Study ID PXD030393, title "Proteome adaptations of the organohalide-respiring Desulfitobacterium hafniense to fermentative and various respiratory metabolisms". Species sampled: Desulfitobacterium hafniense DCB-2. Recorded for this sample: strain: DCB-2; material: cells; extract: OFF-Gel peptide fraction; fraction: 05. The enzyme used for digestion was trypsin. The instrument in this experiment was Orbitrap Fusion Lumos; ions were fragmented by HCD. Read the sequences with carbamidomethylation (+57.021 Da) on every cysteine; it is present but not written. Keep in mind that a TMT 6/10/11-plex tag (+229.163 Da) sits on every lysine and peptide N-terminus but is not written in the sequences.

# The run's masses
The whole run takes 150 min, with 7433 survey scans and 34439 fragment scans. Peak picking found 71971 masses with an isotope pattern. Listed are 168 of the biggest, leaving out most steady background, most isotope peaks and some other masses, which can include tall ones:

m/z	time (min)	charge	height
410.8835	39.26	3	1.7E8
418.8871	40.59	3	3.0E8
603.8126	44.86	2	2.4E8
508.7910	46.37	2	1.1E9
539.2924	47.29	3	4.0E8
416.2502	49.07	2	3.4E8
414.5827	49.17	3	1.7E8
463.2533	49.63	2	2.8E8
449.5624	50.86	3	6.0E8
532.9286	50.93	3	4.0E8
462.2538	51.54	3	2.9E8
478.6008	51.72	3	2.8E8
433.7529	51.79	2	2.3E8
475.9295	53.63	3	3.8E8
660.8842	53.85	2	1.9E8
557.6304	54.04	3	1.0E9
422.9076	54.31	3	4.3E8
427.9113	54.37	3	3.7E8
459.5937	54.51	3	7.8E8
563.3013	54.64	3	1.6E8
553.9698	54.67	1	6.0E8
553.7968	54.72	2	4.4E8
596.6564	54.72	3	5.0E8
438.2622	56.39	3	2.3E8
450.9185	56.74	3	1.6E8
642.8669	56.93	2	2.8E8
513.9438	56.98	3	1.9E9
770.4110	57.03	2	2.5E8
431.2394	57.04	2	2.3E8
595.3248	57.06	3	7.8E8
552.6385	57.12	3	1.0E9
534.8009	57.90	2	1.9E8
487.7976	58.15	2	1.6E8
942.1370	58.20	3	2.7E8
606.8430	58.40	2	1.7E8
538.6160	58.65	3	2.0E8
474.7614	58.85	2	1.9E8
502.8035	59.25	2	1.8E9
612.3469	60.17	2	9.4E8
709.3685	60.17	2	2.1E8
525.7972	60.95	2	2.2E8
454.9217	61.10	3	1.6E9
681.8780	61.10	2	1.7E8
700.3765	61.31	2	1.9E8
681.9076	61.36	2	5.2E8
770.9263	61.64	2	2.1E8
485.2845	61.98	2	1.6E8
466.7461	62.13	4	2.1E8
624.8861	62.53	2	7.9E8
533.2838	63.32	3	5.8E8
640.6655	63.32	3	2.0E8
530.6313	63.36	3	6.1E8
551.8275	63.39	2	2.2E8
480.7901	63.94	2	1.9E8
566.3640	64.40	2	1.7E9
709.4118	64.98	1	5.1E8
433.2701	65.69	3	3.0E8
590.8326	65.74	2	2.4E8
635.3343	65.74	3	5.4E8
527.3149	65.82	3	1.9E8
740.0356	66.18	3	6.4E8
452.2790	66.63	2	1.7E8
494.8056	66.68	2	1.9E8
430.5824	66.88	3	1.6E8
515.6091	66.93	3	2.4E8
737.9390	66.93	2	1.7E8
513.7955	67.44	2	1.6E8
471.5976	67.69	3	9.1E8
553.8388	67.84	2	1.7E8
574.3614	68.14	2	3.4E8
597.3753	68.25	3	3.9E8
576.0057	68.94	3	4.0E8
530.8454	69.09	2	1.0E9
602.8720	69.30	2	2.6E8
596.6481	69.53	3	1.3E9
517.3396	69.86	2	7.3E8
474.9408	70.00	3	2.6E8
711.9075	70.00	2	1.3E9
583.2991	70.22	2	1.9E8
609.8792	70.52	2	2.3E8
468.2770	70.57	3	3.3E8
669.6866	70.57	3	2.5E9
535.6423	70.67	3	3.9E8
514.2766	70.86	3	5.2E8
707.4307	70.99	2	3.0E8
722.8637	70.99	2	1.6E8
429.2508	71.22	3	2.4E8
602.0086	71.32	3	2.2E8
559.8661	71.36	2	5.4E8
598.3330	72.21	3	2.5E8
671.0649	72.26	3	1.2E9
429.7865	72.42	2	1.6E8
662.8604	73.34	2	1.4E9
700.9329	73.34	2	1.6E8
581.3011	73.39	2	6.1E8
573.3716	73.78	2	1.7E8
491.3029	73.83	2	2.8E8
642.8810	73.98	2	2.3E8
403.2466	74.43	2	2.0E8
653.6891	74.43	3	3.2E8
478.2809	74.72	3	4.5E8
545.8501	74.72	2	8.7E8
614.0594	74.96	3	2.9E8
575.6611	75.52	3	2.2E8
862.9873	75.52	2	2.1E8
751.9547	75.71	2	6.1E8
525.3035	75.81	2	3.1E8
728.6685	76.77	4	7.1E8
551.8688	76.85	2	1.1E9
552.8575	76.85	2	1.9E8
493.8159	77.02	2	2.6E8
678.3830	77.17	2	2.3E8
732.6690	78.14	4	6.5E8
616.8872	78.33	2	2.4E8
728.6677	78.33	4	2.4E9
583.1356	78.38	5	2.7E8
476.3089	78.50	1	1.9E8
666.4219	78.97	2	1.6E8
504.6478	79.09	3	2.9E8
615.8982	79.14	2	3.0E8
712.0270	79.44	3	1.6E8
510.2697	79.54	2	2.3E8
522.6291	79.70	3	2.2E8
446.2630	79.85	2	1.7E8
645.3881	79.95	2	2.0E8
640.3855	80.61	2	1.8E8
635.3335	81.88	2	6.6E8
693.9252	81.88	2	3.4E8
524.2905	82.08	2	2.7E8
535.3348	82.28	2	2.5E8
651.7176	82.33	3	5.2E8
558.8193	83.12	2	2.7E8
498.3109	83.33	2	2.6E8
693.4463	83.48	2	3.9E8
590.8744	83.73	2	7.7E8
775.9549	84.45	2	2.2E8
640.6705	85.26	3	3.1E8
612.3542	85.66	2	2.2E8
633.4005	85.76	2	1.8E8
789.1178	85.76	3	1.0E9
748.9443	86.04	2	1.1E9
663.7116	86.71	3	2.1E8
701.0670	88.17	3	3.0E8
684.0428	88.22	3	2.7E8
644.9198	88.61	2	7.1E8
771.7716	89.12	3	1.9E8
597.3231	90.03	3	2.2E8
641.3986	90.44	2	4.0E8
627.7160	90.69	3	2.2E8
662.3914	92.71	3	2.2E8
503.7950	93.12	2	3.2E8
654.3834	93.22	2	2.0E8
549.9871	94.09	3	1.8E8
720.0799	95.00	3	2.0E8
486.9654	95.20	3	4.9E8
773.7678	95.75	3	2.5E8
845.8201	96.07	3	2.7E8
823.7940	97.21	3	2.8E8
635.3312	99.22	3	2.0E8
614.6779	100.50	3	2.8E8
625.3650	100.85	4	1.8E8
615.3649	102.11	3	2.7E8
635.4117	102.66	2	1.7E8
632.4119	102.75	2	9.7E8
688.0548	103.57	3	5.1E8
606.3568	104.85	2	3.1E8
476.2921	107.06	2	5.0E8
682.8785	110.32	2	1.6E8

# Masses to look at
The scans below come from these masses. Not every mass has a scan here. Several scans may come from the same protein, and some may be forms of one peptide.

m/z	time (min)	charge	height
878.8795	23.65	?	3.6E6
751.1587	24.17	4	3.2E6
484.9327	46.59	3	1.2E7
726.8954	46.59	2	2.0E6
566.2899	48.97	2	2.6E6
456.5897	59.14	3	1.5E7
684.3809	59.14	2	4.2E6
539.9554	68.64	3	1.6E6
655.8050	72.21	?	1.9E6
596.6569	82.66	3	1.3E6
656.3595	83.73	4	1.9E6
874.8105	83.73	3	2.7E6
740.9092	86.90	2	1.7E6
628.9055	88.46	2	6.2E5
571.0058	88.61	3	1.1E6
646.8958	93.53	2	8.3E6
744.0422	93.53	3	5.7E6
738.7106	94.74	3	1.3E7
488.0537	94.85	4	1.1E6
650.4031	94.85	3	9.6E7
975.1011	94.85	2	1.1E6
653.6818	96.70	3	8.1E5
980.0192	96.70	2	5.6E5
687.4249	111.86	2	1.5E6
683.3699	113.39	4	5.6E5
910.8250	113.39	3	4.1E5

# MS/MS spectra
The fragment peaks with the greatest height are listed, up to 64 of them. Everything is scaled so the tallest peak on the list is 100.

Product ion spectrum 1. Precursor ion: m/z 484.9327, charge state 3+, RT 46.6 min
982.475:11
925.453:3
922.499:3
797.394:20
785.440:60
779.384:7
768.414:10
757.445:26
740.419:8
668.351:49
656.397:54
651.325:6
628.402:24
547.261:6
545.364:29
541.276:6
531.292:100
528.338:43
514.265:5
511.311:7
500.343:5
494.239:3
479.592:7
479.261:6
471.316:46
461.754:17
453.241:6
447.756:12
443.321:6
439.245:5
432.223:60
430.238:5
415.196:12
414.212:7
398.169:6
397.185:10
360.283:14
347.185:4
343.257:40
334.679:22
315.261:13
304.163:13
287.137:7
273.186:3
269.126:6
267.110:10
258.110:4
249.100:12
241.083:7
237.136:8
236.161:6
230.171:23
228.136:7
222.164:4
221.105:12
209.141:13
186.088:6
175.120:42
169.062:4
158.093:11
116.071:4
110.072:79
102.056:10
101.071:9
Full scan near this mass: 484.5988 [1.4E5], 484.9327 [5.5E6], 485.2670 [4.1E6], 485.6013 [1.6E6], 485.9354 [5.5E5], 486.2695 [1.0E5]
Candidate sequences:
#1 LQGQEHVQER (99%)
Assigned peaks:
y4: 531.292
Imm-H: 110.072
b5: 785.440
y3: 432.223
b4: 656.397
y5: 668.351
b2: 471.316
b3: 528.338
y1: 175.120
b1: 343.257
a5: 757.445
a4: 628.402
cleaved tag: 230.171
y5^2+: 334.679
y6: 797.394
b6^2+: 461.754
internal HV-CO: 209.141
a1: 315.261
y2: 304.163
internal EH-H2O: 249.100
y3-NH3: 415.196
y8: 982.475
y1-NH3: 158.093
Imm-E: 102.056
b5-NH3: 768.414
internal EH: 267.110
Imm-Q: 101.071
internal HV: 237.136
b3-NH3: 511.311
y2-NH3: 287.137
y3-H2O: 414.212
prec-NH3^3+ M+1: 479.592
y6-H2O: 779.384
internal VQ: 228.136
internal QG: 186.088
prec-NH3^3+: 479.261
a2: 443.321
b6-NH3^2+: 453.241
y9-NH3^2+: 547.261
y5-NH3: 651.325
y4-NH3: 514.265
a3: 500.343
internal QE: 258.110
y7: 925.453
b6: 922.499
internal QEHV: 494.239

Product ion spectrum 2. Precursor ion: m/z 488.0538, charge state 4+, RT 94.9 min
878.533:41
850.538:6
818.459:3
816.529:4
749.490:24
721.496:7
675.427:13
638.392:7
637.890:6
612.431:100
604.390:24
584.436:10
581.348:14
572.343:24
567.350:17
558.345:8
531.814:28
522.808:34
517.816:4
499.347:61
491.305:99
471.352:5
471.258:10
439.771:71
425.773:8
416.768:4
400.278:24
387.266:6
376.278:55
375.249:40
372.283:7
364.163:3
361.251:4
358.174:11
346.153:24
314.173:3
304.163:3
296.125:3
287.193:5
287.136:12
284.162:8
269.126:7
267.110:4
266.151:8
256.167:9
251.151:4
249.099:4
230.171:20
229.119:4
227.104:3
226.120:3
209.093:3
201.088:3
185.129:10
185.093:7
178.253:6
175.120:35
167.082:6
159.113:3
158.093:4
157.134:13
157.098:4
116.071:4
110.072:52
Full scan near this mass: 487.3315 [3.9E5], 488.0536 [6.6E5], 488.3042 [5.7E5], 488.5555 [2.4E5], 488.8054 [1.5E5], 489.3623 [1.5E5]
Candidate sequences:
#1 GIVLHEPSVLAIDK (99%)
Assigned peaks:
b4: 612.431
y2: 491.305
b6^2+: 439.771
b3: 499.347
y1: 376.278
Imm-H: 110.072
b6: 878.533
b5^2+: 375.249
b8-H2O^2+: 522.808
b8^2+: 531.814
internal HEP-H2O: 346.153
y3: 604.390
b2: 400.278
b9-H2O^2+: 572.343
b5: 749.490
cleaved tag: 230.171
b9^2+: 581.348
y4: 675.427
internal LA-CO: 157.134
a4: 584.436
internal LA: 185.129
internal PSV: 284.162
internal PSV-H2O: 266.151
a2: 372.283
internal PS: 185.093
b10^2+ M+1: 638.392
a5: 721.496
a6: 850.538
internal PS-H2O: 167.082
b10^2+: 637.890
a3: 471.352
b1: 287.193
internal HE: 267.110
internal HE-H2O: 249.099
internal LH: 251.151
internal PS-CO: 157.098
internal ID: 229.119
internal HEP: 364.163
internal EP: 227.104
internal EP-H2O: 209.093

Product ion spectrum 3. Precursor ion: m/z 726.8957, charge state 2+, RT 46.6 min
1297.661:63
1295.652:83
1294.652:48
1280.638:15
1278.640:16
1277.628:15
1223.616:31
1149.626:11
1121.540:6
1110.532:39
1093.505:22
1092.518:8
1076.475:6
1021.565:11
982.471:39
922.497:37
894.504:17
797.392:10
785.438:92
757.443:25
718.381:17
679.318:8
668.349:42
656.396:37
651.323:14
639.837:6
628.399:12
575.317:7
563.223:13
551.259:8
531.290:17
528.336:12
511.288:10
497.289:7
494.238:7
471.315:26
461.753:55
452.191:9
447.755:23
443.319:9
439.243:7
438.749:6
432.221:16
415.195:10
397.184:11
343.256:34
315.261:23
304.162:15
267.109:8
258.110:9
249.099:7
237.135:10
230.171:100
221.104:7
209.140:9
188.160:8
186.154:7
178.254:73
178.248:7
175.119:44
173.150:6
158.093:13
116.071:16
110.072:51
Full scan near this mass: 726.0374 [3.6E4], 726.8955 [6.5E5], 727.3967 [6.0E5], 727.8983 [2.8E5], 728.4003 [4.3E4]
Same neutral mass as scan 1, in a different charge state and at about the same time. Shared peaks include that scan's b6^2+, y1, y2, y3, y4, y5, y6 and y8.
Candidate sequences:
#1 LQGQEHVQER (99%)
Assigned peaks:
cleaved tag: 230.171
b5: 785.438
b6^2+: 461.753
Imm-H: 110.072
y1: 175.119
y5: 668.349
y9: 1110.532
y8: 982.471
b6: 922.497
b4: 656.396
b1: 343.256
b2: 471.315
a5: 757.443
a1: 315.261
y9-NH3: 1093.505
a6: 894.504
y4: 531.290
prec-NH3^2+: 718.381
y3: 432.221
y2: 304.162
y5-NH3: 651.323
y1-NH3: 158.093
a4: 628.399
b3: 528.336
b7: 1021.565
b8: 1149.626
internal HV: 237.135
y6: 797.392
b7^2+: 511.288
y3-NH3: 415.195
internal HV-CO: 209.140
internal QE: 258.110
a2: 443.319
internal GQEH: 452.191
y9-H2O: 1092.518
internal EH: 267.109
internal QEHV: 494.238
b8^2+: 575.317
internal EH-H2O: 249.099
b9^2+: 639.837

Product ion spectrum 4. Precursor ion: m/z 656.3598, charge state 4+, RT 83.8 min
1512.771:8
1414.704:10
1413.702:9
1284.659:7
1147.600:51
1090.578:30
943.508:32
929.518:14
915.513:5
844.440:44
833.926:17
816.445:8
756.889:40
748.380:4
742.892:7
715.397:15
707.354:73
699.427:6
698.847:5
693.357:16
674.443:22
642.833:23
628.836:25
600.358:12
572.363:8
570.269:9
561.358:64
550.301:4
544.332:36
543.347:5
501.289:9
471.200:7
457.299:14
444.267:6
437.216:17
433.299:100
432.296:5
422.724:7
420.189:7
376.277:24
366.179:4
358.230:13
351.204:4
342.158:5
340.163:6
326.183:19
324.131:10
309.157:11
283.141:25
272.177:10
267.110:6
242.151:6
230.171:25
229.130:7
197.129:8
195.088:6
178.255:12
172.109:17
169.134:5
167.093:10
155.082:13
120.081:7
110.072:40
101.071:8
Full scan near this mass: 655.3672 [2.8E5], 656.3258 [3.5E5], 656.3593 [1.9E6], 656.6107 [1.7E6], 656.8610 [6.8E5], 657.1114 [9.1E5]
Candidate sequences:
#1 QVSGNEVFGHEVPGPGQLQGK (99%)
Assigned peaks:
y2: 433.299
b11^2+: 707.354
y3: 561.358
b9: 1147.600
b6: 844.440
b12^2+: 756.889
Imm-H: 110.072
b3: 544.332
b7: 943.508
b8: 1090.578
internal PGQ: 283.141
cleaved tag: 230.171
y1: 376.277
b10^2+: 642.833
y4: 674.443
internal PGPGQ: 437.216
b14^2+: 833.926
b5: 715.397
b2: 457.299
internal PG: 155.082
b1: 358.230
internal PGPG: 309.157
b11 M+1: 1414.704
internal GHE: 324.131
internal GH-CO: 167.093
b11: 1413.702
Imm-Q: 101.071
internal VP: 197.129
b12: 1512.771
a6: 816.445
Imm-F: 120.081
b10: 1284.659
internal FGHE: 471.200
internal GPGQ: 340.163
internal QL: 242.151
internal HE: 267.110
internal GH: 195.088
internal FGH: 342.158
b11-NH3^2+: 698.847
y3-H2O: 543.347
internal VP-CO: 169.134
a7: 915.513
internal VPGP: 351.204
internal PGPGQL: 550.301
b12-NH3^2+: 748.380
internal HEV: 366.179

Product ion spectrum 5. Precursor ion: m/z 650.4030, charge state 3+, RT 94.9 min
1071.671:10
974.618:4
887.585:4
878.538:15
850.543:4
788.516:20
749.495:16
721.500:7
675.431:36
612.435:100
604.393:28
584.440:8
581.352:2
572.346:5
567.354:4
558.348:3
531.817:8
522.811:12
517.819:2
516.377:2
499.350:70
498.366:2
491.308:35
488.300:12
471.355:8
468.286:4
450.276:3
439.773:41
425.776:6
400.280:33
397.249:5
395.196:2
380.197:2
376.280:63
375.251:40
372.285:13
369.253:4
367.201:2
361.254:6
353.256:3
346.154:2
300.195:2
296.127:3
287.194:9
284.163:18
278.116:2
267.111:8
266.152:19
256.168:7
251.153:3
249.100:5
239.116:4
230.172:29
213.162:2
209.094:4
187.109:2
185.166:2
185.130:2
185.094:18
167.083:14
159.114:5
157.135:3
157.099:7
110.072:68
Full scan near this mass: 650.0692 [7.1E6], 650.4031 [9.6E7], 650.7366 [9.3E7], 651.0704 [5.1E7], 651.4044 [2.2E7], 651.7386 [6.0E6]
Same neutral mass as scan 2, in a different charge state and at about the same time. Shared peaks include scan 2's b6, b6^2+, b8^2+, b9^2+, y1, y2, y3 and y4.
Candidate sequences:
#1 GIVLHEPSVLAIDK (99%)
Assigned peaks:
b4: 612.435
b3: 499.350
Imm-H: 110.072
y1: 376.280
b6^2+: 439.773
b5^2+: 375.251
y4: 675.431
y2: 491.308
b2: 400.280
cleaved tag: 230.172
y3: 604.393
y5: 788.516
internal PSV-H2O: 266.152
internal PS: 185.094
internal PSV: 284.163
b5: 749.495
b6: 878.538
internal PS-H2O: 167.083
a2: 372.285
b8-H2O^2+: 522.811
b7^2+: 488.300
y8: 1071.671
b1: 287.194
a4: 584.440
a3: 471.355
b8^2+: 531.817
internal HE: 267.111
a5: 721.500
internal PS-CO: 157.099
internal HE-H2O: 249.100
internal PSVL: 397.249
internal SV-CO: 159.114
b9-H2O^2+: 572.346
a6: 850.543
y6: 887.585
y7: 974.618
internal HE-CO: 239.116
internal PSVLA: 468.286
internal LH: 251.153
internal LA-CO: 157.135
internal LHE: 380.197
internal IV: 213.162
internal IV-CO: 185.166
b9^2+: 581.352
internal LA: 185.130
internal SVL: 300.195
internal SV: 187.109

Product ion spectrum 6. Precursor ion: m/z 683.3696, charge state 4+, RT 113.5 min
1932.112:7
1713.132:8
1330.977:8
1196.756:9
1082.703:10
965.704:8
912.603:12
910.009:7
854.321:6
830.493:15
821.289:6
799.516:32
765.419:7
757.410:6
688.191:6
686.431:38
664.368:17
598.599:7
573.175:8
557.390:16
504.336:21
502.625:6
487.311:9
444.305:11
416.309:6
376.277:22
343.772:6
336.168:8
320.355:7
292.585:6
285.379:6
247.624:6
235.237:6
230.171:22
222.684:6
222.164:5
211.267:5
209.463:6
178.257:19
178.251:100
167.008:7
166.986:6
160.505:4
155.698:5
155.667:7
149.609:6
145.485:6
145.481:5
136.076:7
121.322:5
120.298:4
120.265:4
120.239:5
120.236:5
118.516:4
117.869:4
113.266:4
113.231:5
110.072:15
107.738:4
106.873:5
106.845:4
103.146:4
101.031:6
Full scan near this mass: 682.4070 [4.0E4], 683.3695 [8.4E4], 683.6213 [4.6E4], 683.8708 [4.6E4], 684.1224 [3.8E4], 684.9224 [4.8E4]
Candidate sequences:
#1 TILELLVANHPLDCM(ox)TCQK (99%)
Assigned peaks:
b4: 686.431
b5: 799.516
y1: 376.277
cleaved tag: 230.171
y2: 504.336
y3: 664.368
b3: 557.390
Imm-H: 110.072
b6: 912.603
b2: 444.305
b8: 1082.703
y2-NH3: 487.311
b9: 1196.756
y4: 765.419
b14^2+: 910.009
a2: 416.309

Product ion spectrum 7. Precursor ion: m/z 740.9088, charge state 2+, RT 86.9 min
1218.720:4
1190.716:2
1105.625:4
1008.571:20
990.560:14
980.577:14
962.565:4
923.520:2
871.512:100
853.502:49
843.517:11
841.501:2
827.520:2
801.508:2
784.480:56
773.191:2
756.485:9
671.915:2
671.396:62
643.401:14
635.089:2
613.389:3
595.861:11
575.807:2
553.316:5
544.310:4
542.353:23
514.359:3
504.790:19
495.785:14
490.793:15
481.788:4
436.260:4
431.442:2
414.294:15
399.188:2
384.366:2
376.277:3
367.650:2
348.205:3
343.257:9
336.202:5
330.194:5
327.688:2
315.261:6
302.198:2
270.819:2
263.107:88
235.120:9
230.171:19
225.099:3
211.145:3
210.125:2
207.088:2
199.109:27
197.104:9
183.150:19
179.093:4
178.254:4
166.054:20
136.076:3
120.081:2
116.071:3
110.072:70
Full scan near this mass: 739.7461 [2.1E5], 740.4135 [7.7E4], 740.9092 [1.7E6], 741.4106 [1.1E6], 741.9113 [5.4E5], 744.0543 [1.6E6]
Candidate sequences:
#1 LAQELSHPIPM(ox) (55%)
#2 LAQELSHPIP(ox)M (45%)
Assigned peaks (best match):
b6: 871.512
y2: 263.107
Imm-H: 110.072
b4: 671.396
b5: 784.480
b6-H2O: 853.502
y2-CH4SO: 199.109
b3: 542.353
b7: 1008.571
y1: 166.054
b7^2+: 504.790
internal PI-CO: 183.150
cleaved tag: 230.171
b2: 414.294
b7-H2O^2+: 495.785
b7-H2O: 990.560
a7: 980.577
a4: 643.401
a6: 843.517
b1: 343.257
internal HP: 235.120
a5: 756.485
internal SH-CO: 197.104
a1: 315.261
b8^2+: 553.316
b9: 1218.720
b8: 1105.625
b8-H2O^2+: 544.310
internal HPI: 348.205
a3: 514.359
internal PI: 211.145
internal SH: 225.099
internal SH-H2O: 207.088
a9: 1190.716

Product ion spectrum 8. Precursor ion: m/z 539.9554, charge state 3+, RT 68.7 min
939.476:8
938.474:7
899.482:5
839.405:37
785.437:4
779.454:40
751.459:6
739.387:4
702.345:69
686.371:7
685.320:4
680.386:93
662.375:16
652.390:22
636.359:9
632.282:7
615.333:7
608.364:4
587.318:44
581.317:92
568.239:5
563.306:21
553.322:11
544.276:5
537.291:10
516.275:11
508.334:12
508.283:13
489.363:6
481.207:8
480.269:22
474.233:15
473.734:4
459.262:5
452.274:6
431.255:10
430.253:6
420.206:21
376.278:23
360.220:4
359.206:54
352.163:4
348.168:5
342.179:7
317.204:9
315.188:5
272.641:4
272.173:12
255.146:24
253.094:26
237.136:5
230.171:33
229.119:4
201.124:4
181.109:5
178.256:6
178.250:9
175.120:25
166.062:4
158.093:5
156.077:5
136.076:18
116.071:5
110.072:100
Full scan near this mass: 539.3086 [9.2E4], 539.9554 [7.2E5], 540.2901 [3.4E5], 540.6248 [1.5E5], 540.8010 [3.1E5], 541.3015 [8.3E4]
Candidate sequences:
#1 SYTVVHDLDSPR (99%)
Assigned peaks:
Imm-H: 110.072
b4: 680.386
b3: 581.317
y6: 702.345
y3: 359.206
y5: 587.318
b5: 779.454
y7: 839.405
cleaved tag: 230.171
internal HD: 253.094
y1: 175.120
y2-NH3: 255.146
b2: 480.269
a4: 652.390
b3-H2O: 563.306
y7^2+: 420.206
Imm-Y: 136.076
b4-H2O: 662.375
y4: 474.233
y2: 272.173
b7^2+: 516.275
a3: 553.322
b1: 317.204
internal HDLD: 481.207
y8 M+1: 939.476
y8: 938.474
y3-NH3: 342.179
a5: 751.459
a2: 452.274
internal VH: 237.136
y1-NH3: 158.093
internal VHD: 352.163
y6-NH3: 685.320
internal TV: 201.124
internal DL: 229.119

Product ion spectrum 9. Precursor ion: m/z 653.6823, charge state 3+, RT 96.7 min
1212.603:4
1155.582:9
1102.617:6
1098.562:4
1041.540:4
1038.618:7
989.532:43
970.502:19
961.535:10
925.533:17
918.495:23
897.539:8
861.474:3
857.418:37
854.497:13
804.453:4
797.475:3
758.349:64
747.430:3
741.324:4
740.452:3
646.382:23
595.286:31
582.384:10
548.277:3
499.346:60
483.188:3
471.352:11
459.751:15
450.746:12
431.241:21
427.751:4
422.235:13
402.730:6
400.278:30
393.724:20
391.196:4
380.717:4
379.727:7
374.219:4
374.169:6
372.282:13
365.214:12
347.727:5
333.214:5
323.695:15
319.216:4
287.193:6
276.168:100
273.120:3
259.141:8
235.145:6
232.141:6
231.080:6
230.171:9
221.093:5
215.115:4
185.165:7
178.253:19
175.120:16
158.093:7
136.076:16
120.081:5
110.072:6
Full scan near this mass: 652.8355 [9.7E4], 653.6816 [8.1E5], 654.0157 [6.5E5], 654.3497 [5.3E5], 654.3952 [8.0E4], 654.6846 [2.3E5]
Candidate sequences:
#1 GIVM(ox)TGGGALVYGFDTR (99%)
Assigned peaks:
y2: 276.168
y6: 758.349
b3: 499.346
b9: 989.532
y7: 857.418
y5: 595.286
b2: 400.278
b8: 918.495
b4: 646.382
y8: 970.502
b9-CH4SO: 925.533
y1: 175.120
Imm-Y: 136.076
b8-CH4SO: 854.497
a2: 372.282
a3: 471.352
b4-CH4SO: 582.384
a9: 961.535
y11: 1155.582
cleaved tag: 230.171
y2-NH3: 259.141
y1-NH3: 158.093
b10-CH4SO: 1038.618
b1: 287.193
b10: 1102.617
y3-NH3: 374.169
Imm-F: 120.081
internal YG: 221.093
y9: 1041.540
b6: 804.453
y6-NH3: 741.324
y10: 1098.562
y12: 1212.603
y3: 391.196
b7: 861.474
b5: 747.430
b6-CH4SO: 740.452
internal YGFD: 483.188
b7-CH4SO: 797.475
internal TGGG: 273.120

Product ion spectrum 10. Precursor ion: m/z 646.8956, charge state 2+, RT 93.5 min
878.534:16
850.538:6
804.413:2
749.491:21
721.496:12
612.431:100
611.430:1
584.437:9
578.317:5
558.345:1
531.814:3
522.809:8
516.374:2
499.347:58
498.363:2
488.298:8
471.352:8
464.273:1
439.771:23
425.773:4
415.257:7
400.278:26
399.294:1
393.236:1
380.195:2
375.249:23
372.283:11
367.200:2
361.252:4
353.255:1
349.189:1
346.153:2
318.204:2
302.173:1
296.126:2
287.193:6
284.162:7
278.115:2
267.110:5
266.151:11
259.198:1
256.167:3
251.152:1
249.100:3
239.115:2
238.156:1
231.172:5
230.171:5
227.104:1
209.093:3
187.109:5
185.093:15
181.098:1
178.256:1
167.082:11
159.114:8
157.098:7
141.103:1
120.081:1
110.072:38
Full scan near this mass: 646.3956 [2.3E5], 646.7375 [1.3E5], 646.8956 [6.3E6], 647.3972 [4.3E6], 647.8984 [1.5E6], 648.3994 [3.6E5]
Compared with scan 2, the neutral mass is about 656.41 Da lighter. Shared peaks include scan 2's b2, b3, b4, b5, b5^2+, b6, b6^2+ and b8^2+.
Candidate sequences:
#1 GIVLHEPSVL (99%)
Assigned peaks:
b4: 612.431
b3: 499.347
Imm-H: 110.072
b2: 400.278
b5^2+: 375.249
b6^2+: 439.771
b5: 749.491
b6: 878.534
internal PS: 185.093
a5: 721.496
internal PS-H2O: 167.082
a2: 372.283
internal PSV-H2O: 266.151
a4: 584.437
b7^2+: 488.298
internal SV-CO: 159.114
b8-H2O^2+: 522.809
a3: 471.352
y4: 415.257
internal PS-CO: 157.098
internal PSV: 284.162
a6: 850.538
b1: 287.193
internal SV: 187.109
y2: 231.172
cleaved tag: 230.171
internal HE: 267.110
internal HE-H2O: 249.100
internal EP-H2O: 209.093
b8^2+: 531.814
internal HE-CO: 239.115
internal LHE: 380.195
y3: 318.204
internal LH: 251.152
a1: 259.198
internal EP: 227.104

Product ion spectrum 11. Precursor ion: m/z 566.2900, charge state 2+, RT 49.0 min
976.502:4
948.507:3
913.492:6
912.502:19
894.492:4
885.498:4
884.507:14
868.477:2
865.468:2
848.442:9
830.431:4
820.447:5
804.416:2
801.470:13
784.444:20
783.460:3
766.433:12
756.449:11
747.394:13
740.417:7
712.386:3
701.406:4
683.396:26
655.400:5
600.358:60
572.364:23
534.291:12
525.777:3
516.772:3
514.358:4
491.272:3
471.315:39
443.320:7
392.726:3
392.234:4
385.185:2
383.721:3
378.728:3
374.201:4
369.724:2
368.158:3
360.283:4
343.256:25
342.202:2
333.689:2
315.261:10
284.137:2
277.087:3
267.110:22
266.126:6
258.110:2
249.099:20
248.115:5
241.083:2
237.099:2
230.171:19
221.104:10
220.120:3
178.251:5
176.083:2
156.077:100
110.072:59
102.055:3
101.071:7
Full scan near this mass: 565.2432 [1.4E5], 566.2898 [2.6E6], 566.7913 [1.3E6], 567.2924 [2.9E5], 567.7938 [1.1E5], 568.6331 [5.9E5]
Candidate sequences:
#1 LQEM(ox)TQH (99%)
Assigned peaks:
y1: 156.077
b3: 600.358
Imm-H: 110.072
b2: 471.315
b4-CH4SO: 683.396
b1: 343.256
a3: 572.364
y2-NH3: 267.110
b5-CH4SO: 784.444
cleaved tag: 230.171
b6-CH4SO: 912.502
b4: 747.394
prec-CH4SO^2+: 534.291
a1: 315.261
b5: 848.442
a2: 443.320
Imm-Q: 101.071
y2-H2O: 266.126
a5: 820.447
b6: 976.502
b5-H2O: 830.431
a6: 948.507
Imm-E: 102.055
y3-NH3: 368.158
internal EM(ox): 277.087
y2: 284.137
y3: 385.185
internal QE: 258.110

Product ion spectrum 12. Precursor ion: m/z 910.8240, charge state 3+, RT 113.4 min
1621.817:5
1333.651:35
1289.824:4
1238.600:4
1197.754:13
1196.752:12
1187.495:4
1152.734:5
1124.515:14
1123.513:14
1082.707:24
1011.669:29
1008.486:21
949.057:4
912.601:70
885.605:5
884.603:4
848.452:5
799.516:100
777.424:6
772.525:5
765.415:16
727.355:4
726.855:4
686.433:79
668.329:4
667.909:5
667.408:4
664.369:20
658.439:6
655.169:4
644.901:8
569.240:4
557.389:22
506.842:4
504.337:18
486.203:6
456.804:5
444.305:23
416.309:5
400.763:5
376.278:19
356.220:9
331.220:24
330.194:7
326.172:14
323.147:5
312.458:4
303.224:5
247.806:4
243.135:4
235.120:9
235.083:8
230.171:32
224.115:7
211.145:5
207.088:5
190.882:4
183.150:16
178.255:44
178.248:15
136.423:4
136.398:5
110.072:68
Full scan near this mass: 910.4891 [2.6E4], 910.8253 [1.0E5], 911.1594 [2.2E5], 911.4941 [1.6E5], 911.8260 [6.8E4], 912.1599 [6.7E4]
Same neutral mass as scan 6, at another charge and at about the same time. The peaks in common include that scan's b5, b6, b8, b9, y1, y2, y3 and y4.
Candidate sequences:
#1 TILELLVANHPLDCM(ox)TCQK (99%)
Assigned peaks:
b5: 799.516
b4: 686.433
b6: 912.601
Imm-H: 110.072
y9-CH4SO: 1333.651
cleaved tag: 230.171
b7: 1011.669
b8: 1082.707
b1: 331.220
b2: 444.305
b3: 557.389
y6-CH4SO: 1008.486
y3: 664.369
y1: 376.278
y2: 504.337
internal PL-CO: 183.150
y4: 765.415
internal PLD: 326.172
y7-CH4SO M+1: 1124.515
y7-CH4SO: 1123.513
b9 M+1: 1197.754
b9: 1196.752
internal HP: 235.120
internal ILE: 356.220
internal PLDC: 486.203
a4: 658.439
b10^2+ M+1: 667.909
y5-CH4SO: 848.452
internal ANH: 323.147
a2: 416.309
internal PL: 211.145
a1: 303.224
a6: 884.603
internal LE: 243.135
b10^2+: 667.408

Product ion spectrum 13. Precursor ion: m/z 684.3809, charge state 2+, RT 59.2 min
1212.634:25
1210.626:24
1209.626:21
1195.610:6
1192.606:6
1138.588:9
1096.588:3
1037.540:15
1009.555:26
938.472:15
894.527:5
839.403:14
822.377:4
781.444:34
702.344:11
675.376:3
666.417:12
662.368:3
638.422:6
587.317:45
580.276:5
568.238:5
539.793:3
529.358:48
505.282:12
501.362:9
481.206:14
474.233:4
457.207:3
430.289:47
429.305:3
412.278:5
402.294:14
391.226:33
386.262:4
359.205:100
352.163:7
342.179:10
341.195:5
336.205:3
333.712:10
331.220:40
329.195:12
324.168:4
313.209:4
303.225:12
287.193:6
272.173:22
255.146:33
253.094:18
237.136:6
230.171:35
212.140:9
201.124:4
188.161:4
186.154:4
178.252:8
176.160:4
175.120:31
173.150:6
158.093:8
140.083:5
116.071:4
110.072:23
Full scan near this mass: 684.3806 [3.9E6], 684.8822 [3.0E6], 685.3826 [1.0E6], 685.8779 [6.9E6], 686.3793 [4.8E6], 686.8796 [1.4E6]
Relative to scan 8, this peptide measures about 250.10 Da lighter. The peaks in common include scan 8's y1, y2, y3, y4, y5, y6, y7 and y8. Moved by the same mass, divided by the ion's charge: scan 8's b3 to 331.220 (b1 here), b4 to 430.289 (b2 here), b5 to 529.358 (b3 here), b7^2+ to 391.226 (b5^2+ here).
Candidate sequences:
#1 TVVHDLDSPR (99%)
Assigned peaks:
y3: 359.205
b3: 529.358
b2: 430.289
y5: 587.317
b1: 331.220
cleaved tag: 230.171
b5: 781.444
y2-NH3: 255.146
b5^2+: 391.226
y1: 175.120
b7: 1009.555
Imm-H: 110.072
y2: 272.173
internal HD: 253.094
y9: 1037.540
y8: 938.472
internal HDLD: 481.206
a2: 402.294
y7: 839.403
a1: 303.225
b7^2+: 505.282
b4: 666.417
y6: 702.344
y3-NH3: 342.179
a3: 501.362
y1-NH3: 158.093
internal VHD: 352.163
a4: 638.422
internal VH: 237.136
b2-H2O: 412.278
b6: 894.527
y3-H2O: 341.195
y7-NH3: 822.377
y4: 474.233
b8: 1096.588
internal VVH: 336.205
prec-H2O^2+: 675.376
b8-H2O^2+: 539.793
y4-NH3: 457.207

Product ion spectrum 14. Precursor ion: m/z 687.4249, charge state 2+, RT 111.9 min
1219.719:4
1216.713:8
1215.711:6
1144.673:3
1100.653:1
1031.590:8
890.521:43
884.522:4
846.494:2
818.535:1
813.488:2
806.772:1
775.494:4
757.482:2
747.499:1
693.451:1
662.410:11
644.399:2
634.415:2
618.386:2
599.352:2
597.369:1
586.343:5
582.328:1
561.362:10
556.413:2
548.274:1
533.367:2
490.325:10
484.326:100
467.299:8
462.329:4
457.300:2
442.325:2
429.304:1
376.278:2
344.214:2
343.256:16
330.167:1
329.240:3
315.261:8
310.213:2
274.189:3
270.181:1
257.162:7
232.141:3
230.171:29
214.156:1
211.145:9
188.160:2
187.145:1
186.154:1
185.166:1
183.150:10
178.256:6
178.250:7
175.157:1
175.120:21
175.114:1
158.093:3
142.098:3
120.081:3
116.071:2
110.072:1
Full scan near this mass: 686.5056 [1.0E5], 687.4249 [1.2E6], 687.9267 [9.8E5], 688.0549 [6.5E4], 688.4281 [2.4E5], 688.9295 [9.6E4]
Candidate sequences:
#1 LFATLDPIVR (99%)
Assigned peaks:
y4: 484.326
b6: 890.521
cleaved tag: 230.171
y1: 175.120
b1: 343.256
b4: 662.410
internal PI-CO: 183.150
b2: 490.325
b3: 561.362
internal PI: 211.145
y4-NH3: 467.299
y9: 1031.590
a1: 315.261
y2-NH3: 257.162
a2: 462.329
y8: 884.522
b5: 775.494
y1-NH3: 158.093
Imm-F: 120.081
y2: 274.189
a4: 634.415
b4-H2O: 644.399
y7: 813.488
b5-H2O: 757.482
a3: 533.367
y5: 599.352
internal PIV: 310.213
b8: 1100.653
a5: 747.499
internal TLD: 330.167
y5-NH3: 582.328

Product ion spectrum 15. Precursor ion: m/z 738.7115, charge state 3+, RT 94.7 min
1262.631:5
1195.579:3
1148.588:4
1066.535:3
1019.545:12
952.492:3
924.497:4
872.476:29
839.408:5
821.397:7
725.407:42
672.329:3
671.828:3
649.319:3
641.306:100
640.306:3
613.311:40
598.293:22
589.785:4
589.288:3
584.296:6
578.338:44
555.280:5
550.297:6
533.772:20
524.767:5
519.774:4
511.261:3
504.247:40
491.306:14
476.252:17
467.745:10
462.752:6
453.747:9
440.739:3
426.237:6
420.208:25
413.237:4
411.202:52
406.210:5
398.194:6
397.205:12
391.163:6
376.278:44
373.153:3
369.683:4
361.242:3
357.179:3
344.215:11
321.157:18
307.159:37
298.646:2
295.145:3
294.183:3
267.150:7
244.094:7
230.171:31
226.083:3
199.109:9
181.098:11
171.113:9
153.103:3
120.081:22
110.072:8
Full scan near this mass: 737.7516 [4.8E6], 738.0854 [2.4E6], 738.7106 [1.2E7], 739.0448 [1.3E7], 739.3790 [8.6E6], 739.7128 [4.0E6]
Candidate sequences:
#1 NCHPTINEFFFSDK (99%)
Assigned peaks:
b3: 641.306
b5-H2O^2+: 411.202
y1: 376.278
y3: 578.338
y4: 725.407
a3: 613.311
b2: 504.247
cleaved tag: 230.171
y5: 872.476
b5^2+: 420.208
Imm-F: 120.081
b8^2+: 598.293
b7^2+: 533.772
b3^2+: 321.157
a2: 476.252
y2: 491.306
y6: 1019.545
internal PT-H2O: 181.098
b1: 344.215
b6-H2O^2+: 467.745
internal PT: 199.109
internal PT-CO: 171.113
Imm-H: 110.072
internal NE: 244.094
internal FF-CO: 267.150
b5-H2O: 821.397
internal PTIN: 426.237
internal NEF: 391.163
internal PTINE: 555.280
y8: 1262.631
b5: 839.408
b7-H2O^2+: 524.767
y7: 1148.588
a6: 924.497
b8-NH3^2+: 589.785
b4^2+: 369.683
b6: 952.492
b8-H2O^2+: 589.288
internal INE: 357.179
b9^2+ M+1: 672.329
b7: 1066.535
internal NE-H2O: 226.083
b8: 1195.579
internal NEF-H2O: 373.153
internal FF: 295.145
b9^2+: 671.828

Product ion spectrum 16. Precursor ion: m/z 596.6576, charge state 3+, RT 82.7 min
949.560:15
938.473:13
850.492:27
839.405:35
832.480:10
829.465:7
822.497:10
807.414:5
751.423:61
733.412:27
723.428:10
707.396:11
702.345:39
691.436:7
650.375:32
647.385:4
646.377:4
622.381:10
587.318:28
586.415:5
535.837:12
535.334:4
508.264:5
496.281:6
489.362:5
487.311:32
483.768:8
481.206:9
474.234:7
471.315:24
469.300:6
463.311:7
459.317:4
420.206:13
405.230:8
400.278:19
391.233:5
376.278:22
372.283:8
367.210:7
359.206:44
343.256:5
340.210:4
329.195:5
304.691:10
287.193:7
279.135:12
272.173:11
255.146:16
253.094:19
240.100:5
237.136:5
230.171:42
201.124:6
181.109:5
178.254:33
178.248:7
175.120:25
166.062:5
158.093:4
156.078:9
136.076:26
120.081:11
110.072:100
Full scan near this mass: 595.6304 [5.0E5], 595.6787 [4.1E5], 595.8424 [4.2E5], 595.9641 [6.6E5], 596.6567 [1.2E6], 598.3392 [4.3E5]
Compared with scan 8, the neutral mass is about 170.11 Da heavier. Shared peaks include scan 8's y2, y3, y4, y5, y6, y7, y7^2+ and y8. Moved by the same mass: that scan's b1 to 487.311 (b3 here), b2 to 650.375 (b4 here), b3 to 751.423 (b5 here), b4 to 850.492 (b6 here), b5 to 949.560 (b7 here).
Candidate sequences:
#1 GLSYTVVHDLDSPR (99%)
Assigned peaks:
Imm-H: 110.072
b5: 751.423
y3: 359.206
cleaved tag: 230.171
y6: 702.345
y7: 839.405
b4: 650.375
b3: 487.311
y5: 587.318
b5-H2O: 733.412
b6: 850.492
Imm-Y: 136.076
y1: 175.120
internal HD: 253.094
b2: 400.278
y2-NH3: 255.146
b7: 949.560
y7^2+: 420.206
y8: 938.473
y2: 272.173
a5: 723.428
a6: 822.497
a4: 622.381
b6-H2O: 832.480
internal HDLD: 481.206
a2: 372.283
y4: 474.234
b1: 287.193
b3-H2O: 469.300
internal LS: 201.124
internal VH: 237.136
a3: 459.317
y1-NH3: 158.093

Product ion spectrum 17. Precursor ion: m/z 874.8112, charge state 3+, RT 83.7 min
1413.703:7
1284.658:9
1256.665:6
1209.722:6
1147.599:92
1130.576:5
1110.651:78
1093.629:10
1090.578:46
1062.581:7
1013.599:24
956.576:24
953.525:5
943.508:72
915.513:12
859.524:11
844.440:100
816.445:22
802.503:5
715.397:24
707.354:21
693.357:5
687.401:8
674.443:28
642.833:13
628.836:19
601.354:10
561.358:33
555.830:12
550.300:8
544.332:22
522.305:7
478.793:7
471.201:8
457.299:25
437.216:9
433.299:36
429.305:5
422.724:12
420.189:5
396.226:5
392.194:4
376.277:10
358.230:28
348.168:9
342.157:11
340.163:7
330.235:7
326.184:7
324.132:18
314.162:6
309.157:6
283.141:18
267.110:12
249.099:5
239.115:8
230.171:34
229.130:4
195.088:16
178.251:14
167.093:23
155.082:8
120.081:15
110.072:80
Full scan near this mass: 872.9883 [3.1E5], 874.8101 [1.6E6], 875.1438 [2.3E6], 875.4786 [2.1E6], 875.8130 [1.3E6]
The same neutral mass as scan 4, in a different charge state and at about the same time. The peaks in common include scan 4's b10, b10^2+, b11, b11^2+, y1, y2, y3 and y4.
Candidate sequences:
#1 QVSGNEVFGHEVPGPGQLQGK (99%)
Assigned peaks:
b6: 844.440
b9: 1147.599
Imm-H: 110.072
y9: 1110.651
b7: 943.508
b8: 1090.578
y2: 433.299
cleaved tag: 230.171
y3: 561.358
y4: 674.443
b1: 358.230
b2: 457.299
y8: 1013.599
b5: 715.397
y7: 956.576
internal GH-CO: 167.093
a6: 816.445
b3: 544.332
b11^2+: 707.354
internal PGQ: 283.141
internal GHE: 324.132
internal GH: 195.088
Imm-F: 120.081
b10^2+: 642.833
y9^2+: 555.830
a7: 915.513
internal HE: 267.110
y6: 859.524
internal FGH: 342.157
y9-NH3: 1093.629
y1: 376.277
b4: 601.354
internal PGPGQ: 437.216
b10: 1284.658
internal HE-CO: 239.115
internal FGHE: 471.201
a5: 687.401
internal PGPGQL: 550.300
internal PG: 155.082
a8: 1062.581
internal GPGQ: 340.163
b11: 1413.703
a1: 330.235
y7^2+: 478.793
internal PGPG: 309.157
y10: 1209.722
a10: 1256.665
b9-NH3: 1130.576
a2: 429.305
y5: 802.503
internal HE-H2O: 249.099
internal PGQL: 396.226

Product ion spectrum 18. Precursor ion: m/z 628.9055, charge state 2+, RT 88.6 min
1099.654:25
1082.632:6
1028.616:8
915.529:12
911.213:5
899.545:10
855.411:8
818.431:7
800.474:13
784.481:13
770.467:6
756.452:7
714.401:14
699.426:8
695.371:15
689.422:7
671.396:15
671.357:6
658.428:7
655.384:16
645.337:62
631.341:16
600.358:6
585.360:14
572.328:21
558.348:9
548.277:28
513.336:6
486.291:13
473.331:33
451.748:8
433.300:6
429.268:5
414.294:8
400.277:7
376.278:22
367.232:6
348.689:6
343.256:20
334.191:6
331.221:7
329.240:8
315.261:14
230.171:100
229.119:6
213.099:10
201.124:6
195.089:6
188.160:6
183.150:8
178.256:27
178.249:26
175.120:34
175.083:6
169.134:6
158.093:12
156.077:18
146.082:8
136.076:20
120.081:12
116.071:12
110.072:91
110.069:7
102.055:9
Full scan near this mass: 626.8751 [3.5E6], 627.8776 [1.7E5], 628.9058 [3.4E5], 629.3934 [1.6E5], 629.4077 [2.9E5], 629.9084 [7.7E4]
Candidate sequences:
#1 LNDVLPK (70%)
Assigned peaks:
cleaved tag: 230.171
y2: 473.331
y1: 376.278
b3: 572.328
b1: 343.256
b4: 671.396
a1: 315.261
b5: 784.481

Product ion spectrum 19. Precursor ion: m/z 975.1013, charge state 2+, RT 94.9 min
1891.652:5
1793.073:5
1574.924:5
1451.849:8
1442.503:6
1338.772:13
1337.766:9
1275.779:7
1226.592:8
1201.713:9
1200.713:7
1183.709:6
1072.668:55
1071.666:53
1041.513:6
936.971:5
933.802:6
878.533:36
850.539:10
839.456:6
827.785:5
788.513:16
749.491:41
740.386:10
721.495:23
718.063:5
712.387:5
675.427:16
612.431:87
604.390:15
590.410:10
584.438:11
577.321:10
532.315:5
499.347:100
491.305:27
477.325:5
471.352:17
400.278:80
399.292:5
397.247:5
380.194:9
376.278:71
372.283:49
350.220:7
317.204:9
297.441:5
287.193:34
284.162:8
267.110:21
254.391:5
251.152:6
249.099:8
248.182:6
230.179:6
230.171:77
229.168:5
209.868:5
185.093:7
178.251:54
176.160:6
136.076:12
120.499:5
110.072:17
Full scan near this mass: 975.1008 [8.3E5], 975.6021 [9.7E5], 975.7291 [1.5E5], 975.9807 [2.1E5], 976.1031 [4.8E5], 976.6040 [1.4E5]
The same neutral mass as scan 5, in a different charge state and at about the same time. Recurring here: that scan's b5, b6, y1, y2, y3, y4, y5 and y8.
Candidate sequences:
#1 GIVLHEPSVLAIDK (99%)
Assigned peaks:
b3: 499.347
b4: 612.431
b2: 400.278
cleaved tag: 230.171
y1: 376.278
y8 M+1: 1072.668
y8: 1071.666
a2: 372.283
b5: 749.491
b6: 878.533
b1: 287.193
y2: 491.305
a5: 721.495
internal HE: 267.110
Imm-H: 110.072
a3: 471.352
y4: 675.427
y5: 788.513
y3: 604.390
y10 M+1: 1338.772
a4: 584.438
a6: 850.539
internal LHE: 380.194
y10: 1337.766
y9 M+1: 1201.713
internal PSV: 284.162
internal HE-H2O: 249.099
y9: 1200.713
internal VLH: 350.220
internal PS: 185.093
internal LH: 251.152
internal PSVL: 397.247

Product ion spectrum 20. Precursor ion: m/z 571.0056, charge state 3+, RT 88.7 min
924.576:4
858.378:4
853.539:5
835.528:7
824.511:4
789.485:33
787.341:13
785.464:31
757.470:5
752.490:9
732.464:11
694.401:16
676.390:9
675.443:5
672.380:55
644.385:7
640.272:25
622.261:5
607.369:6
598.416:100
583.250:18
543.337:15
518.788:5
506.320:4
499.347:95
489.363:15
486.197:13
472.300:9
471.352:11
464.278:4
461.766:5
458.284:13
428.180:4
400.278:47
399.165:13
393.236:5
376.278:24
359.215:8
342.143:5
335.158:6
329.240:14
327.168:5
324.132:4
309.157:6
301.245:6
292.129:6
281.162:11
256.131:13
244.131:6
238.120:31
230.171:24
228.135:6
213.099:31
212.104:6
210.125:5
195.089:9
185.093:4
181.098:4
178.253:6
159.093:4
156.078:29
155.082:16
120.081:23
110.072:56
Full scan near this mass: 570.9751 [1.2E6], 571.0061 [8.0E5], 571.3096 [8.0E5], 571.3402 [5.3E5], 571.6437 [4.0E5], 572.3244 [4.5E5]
Candidate sequences:
#1 ELAELHGGWIK (99%)
Assigned peaks:
Imm-H: 110.072
b4: 672.380
y5: 789.485
b5: 785.464
cleaved tag: 230.171
y1: 376.278
b3: 543.337
y2: 489.363
y2-H2O: 471.352
y4: 732.464
b2: 472.300
b1: 359.215
a4: 644.385
b6^2+: 461.766
y3: 675.443
b8^2+: 518.788
a5: 757.470
Imm-W: 159.093

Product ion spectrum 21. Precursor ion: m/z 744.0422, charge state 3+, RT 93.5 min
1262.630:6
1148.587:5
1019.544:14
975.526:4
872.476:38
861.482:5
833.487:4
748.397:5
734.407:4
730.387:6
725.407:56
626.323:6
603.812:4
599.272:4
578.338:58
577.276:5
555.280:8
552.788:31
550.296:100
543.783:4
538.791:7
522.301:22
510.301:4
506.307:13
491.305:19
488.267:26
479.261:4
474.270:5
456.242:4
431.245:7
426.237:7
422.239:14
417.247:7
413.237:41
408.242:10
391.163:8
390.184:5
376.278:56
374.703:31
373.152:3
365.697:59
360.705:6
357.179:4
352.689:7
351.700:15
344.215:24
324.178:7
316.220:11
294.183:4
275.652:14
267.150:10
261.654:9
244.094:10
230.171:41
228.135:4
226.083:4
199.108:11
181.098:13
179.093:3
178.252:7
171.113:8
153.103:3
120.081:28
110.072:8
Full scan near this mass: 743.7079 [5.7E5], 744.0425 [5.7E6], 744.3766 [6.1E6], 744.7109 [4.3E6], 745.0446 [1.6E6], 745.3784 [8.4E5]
Candidate sequences:
#1 NCH(ox)PTINEFFFSDK (40%)
#2 NCHP(ox)TINEFFFSDK (30%)
Assigned peaks (best match):
y3: 578.338
y1: 376.278
y4: 725.407
cleaved tag: 230.171
y5: 872.476
Imm-F: 120.081
b1: 344.215
y2: 491.305
y6: 1019.544
a1: 316.220
Imm-H: 110.072
internal NEF: 391.163
internal PTINE: 555.280
internal PTIN: 426.237
y8: 1262.630
y7: 1148.587
internal INE: 357.179
internal NEF-H2O: 373.152

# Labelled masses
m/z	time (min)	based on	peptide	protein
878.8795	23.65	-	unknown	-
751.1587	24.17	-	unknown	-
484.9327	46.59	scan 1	LQGQEHVQER	Cobalamin (Vitamin B12) biosynthesis CbiG protein (B8G237)
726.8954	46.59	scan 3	LQGQEHVQER	Cobalamin (Vitamin B12) biosynthesis CbiG protein (B8G237)
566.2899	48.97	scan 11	LQEM(ox)TQH	hflX
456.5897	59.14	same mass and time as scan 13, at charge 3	TVVHDLDSPR	ATP-dependent endonuclease of the OLD family-like protein (B8FVQ2)
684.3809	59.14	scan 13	TVVHDLDSPR	ATP-dependent endonuclease of the OLD family-like protein (B8FVQ2)
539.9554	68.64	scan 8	SYTVVHDLDSPR	ATP-dependent endonuclease of the OLD family-like protein (B8FVQ2)
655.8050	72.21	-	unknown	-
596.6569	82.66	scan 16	GLSYTVVHDLDSPR	ATP-dependent endonuclease of the OLD family-like protein (B8FVQ2)
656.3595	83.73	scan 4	QVSGNEVFGHEVPGPGQLQGK	Cobalamin (Vitamin B12) biosynthesis CbiG protein (B8G237)
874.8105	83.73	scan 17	QVSGNEVFGHEVPGPGQLQGK	Cobalamin (Vitamin B12) biosynthesis CbiG protein (B8G237)
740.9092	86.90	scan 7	LAQELSHPIPM(ox) (site uncertain)	hflX
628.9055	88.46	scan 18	LNDVLPK (uncertain)	Cobalamin (Vitamin B12) biosynthesis CbiG protein (B8G237), if the peptide is right
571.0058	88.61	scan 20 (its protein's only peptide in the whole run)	ELAELHGGWIK	histidine kinase (B8FXT8) (rests on one peptide)
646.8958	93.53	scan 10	GIVLHEPSVL	mreB
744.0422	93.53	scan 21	NCH(ox)PTINEFFFSDK (only a guess)	ATP-dependent endonuclease of the OLD family-like protein (B8FVQ2), if the peptide is right
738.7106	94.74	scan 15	NCHPTINEFFFSDK	ATP-dependent endonuclease of the OLD family-like protein (B8FVQ2)
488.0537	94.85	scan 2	GIVLHEPSVLAIDK	mreB
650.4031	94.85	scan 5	GIVLHEPSVLAIDK	mreB
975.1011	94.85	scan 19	GIVLHEPSVLAIDK	mreB
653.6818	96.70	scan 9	GIVM(ox)TGGGALVYGFDTR	mreB
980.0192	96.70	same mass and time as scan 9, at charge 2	GIVM(ox)TGGGALVYGFDTR	mreB
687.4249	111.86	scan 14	LFATLDPIVR	hflX
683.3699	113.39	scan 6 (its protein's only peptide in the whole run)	TILELLVANHPLDCM(ox)TCQK	4Fe-4S ferredoxin, iron-sulphur binding, conserved site (B8FRN3) (rests on one peptide)
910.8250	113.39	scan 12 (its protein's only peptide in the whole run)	TILELLVANHPLDCM(ox)TCQK	4Fe-4S ferredoxin, iron-sulphur binding, conserved site (B8FRN3) (rests on one peptide)

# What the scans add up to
- Scans 1, 3, 4 and 17: 2 peptides of Cobalamin (Vitamin B12) biosynthesis CbiG protein (Dhaf_1299, B8G237). These scans cover residues 37-46 and 222-242 of its 379 residues. Scan 18 may belong here too.
- Scans 2, 5, 9, 10 and 19: 3 peptides of Cell shape-determining protein MreB (mreB, B8FZ06). These scans cover residues 23-36 and 281-297 of its 328 residues.
- Scans 7, 11 and 14: 3 peptides of GTPase HflX (hflX, B8FWD8). These scans cover residues 227-233, 398-407 and 501-511 of its 530 residues.
- Scans 8, 13, 15 and 16: 4 peptides of ATP-dependent endonuclease of the OLD family-like protein (Dhaf_4449, B8FVQ2). These scans cover residues 379-392 and 436-449 of its 564 residues. Scan 21 may belong here too.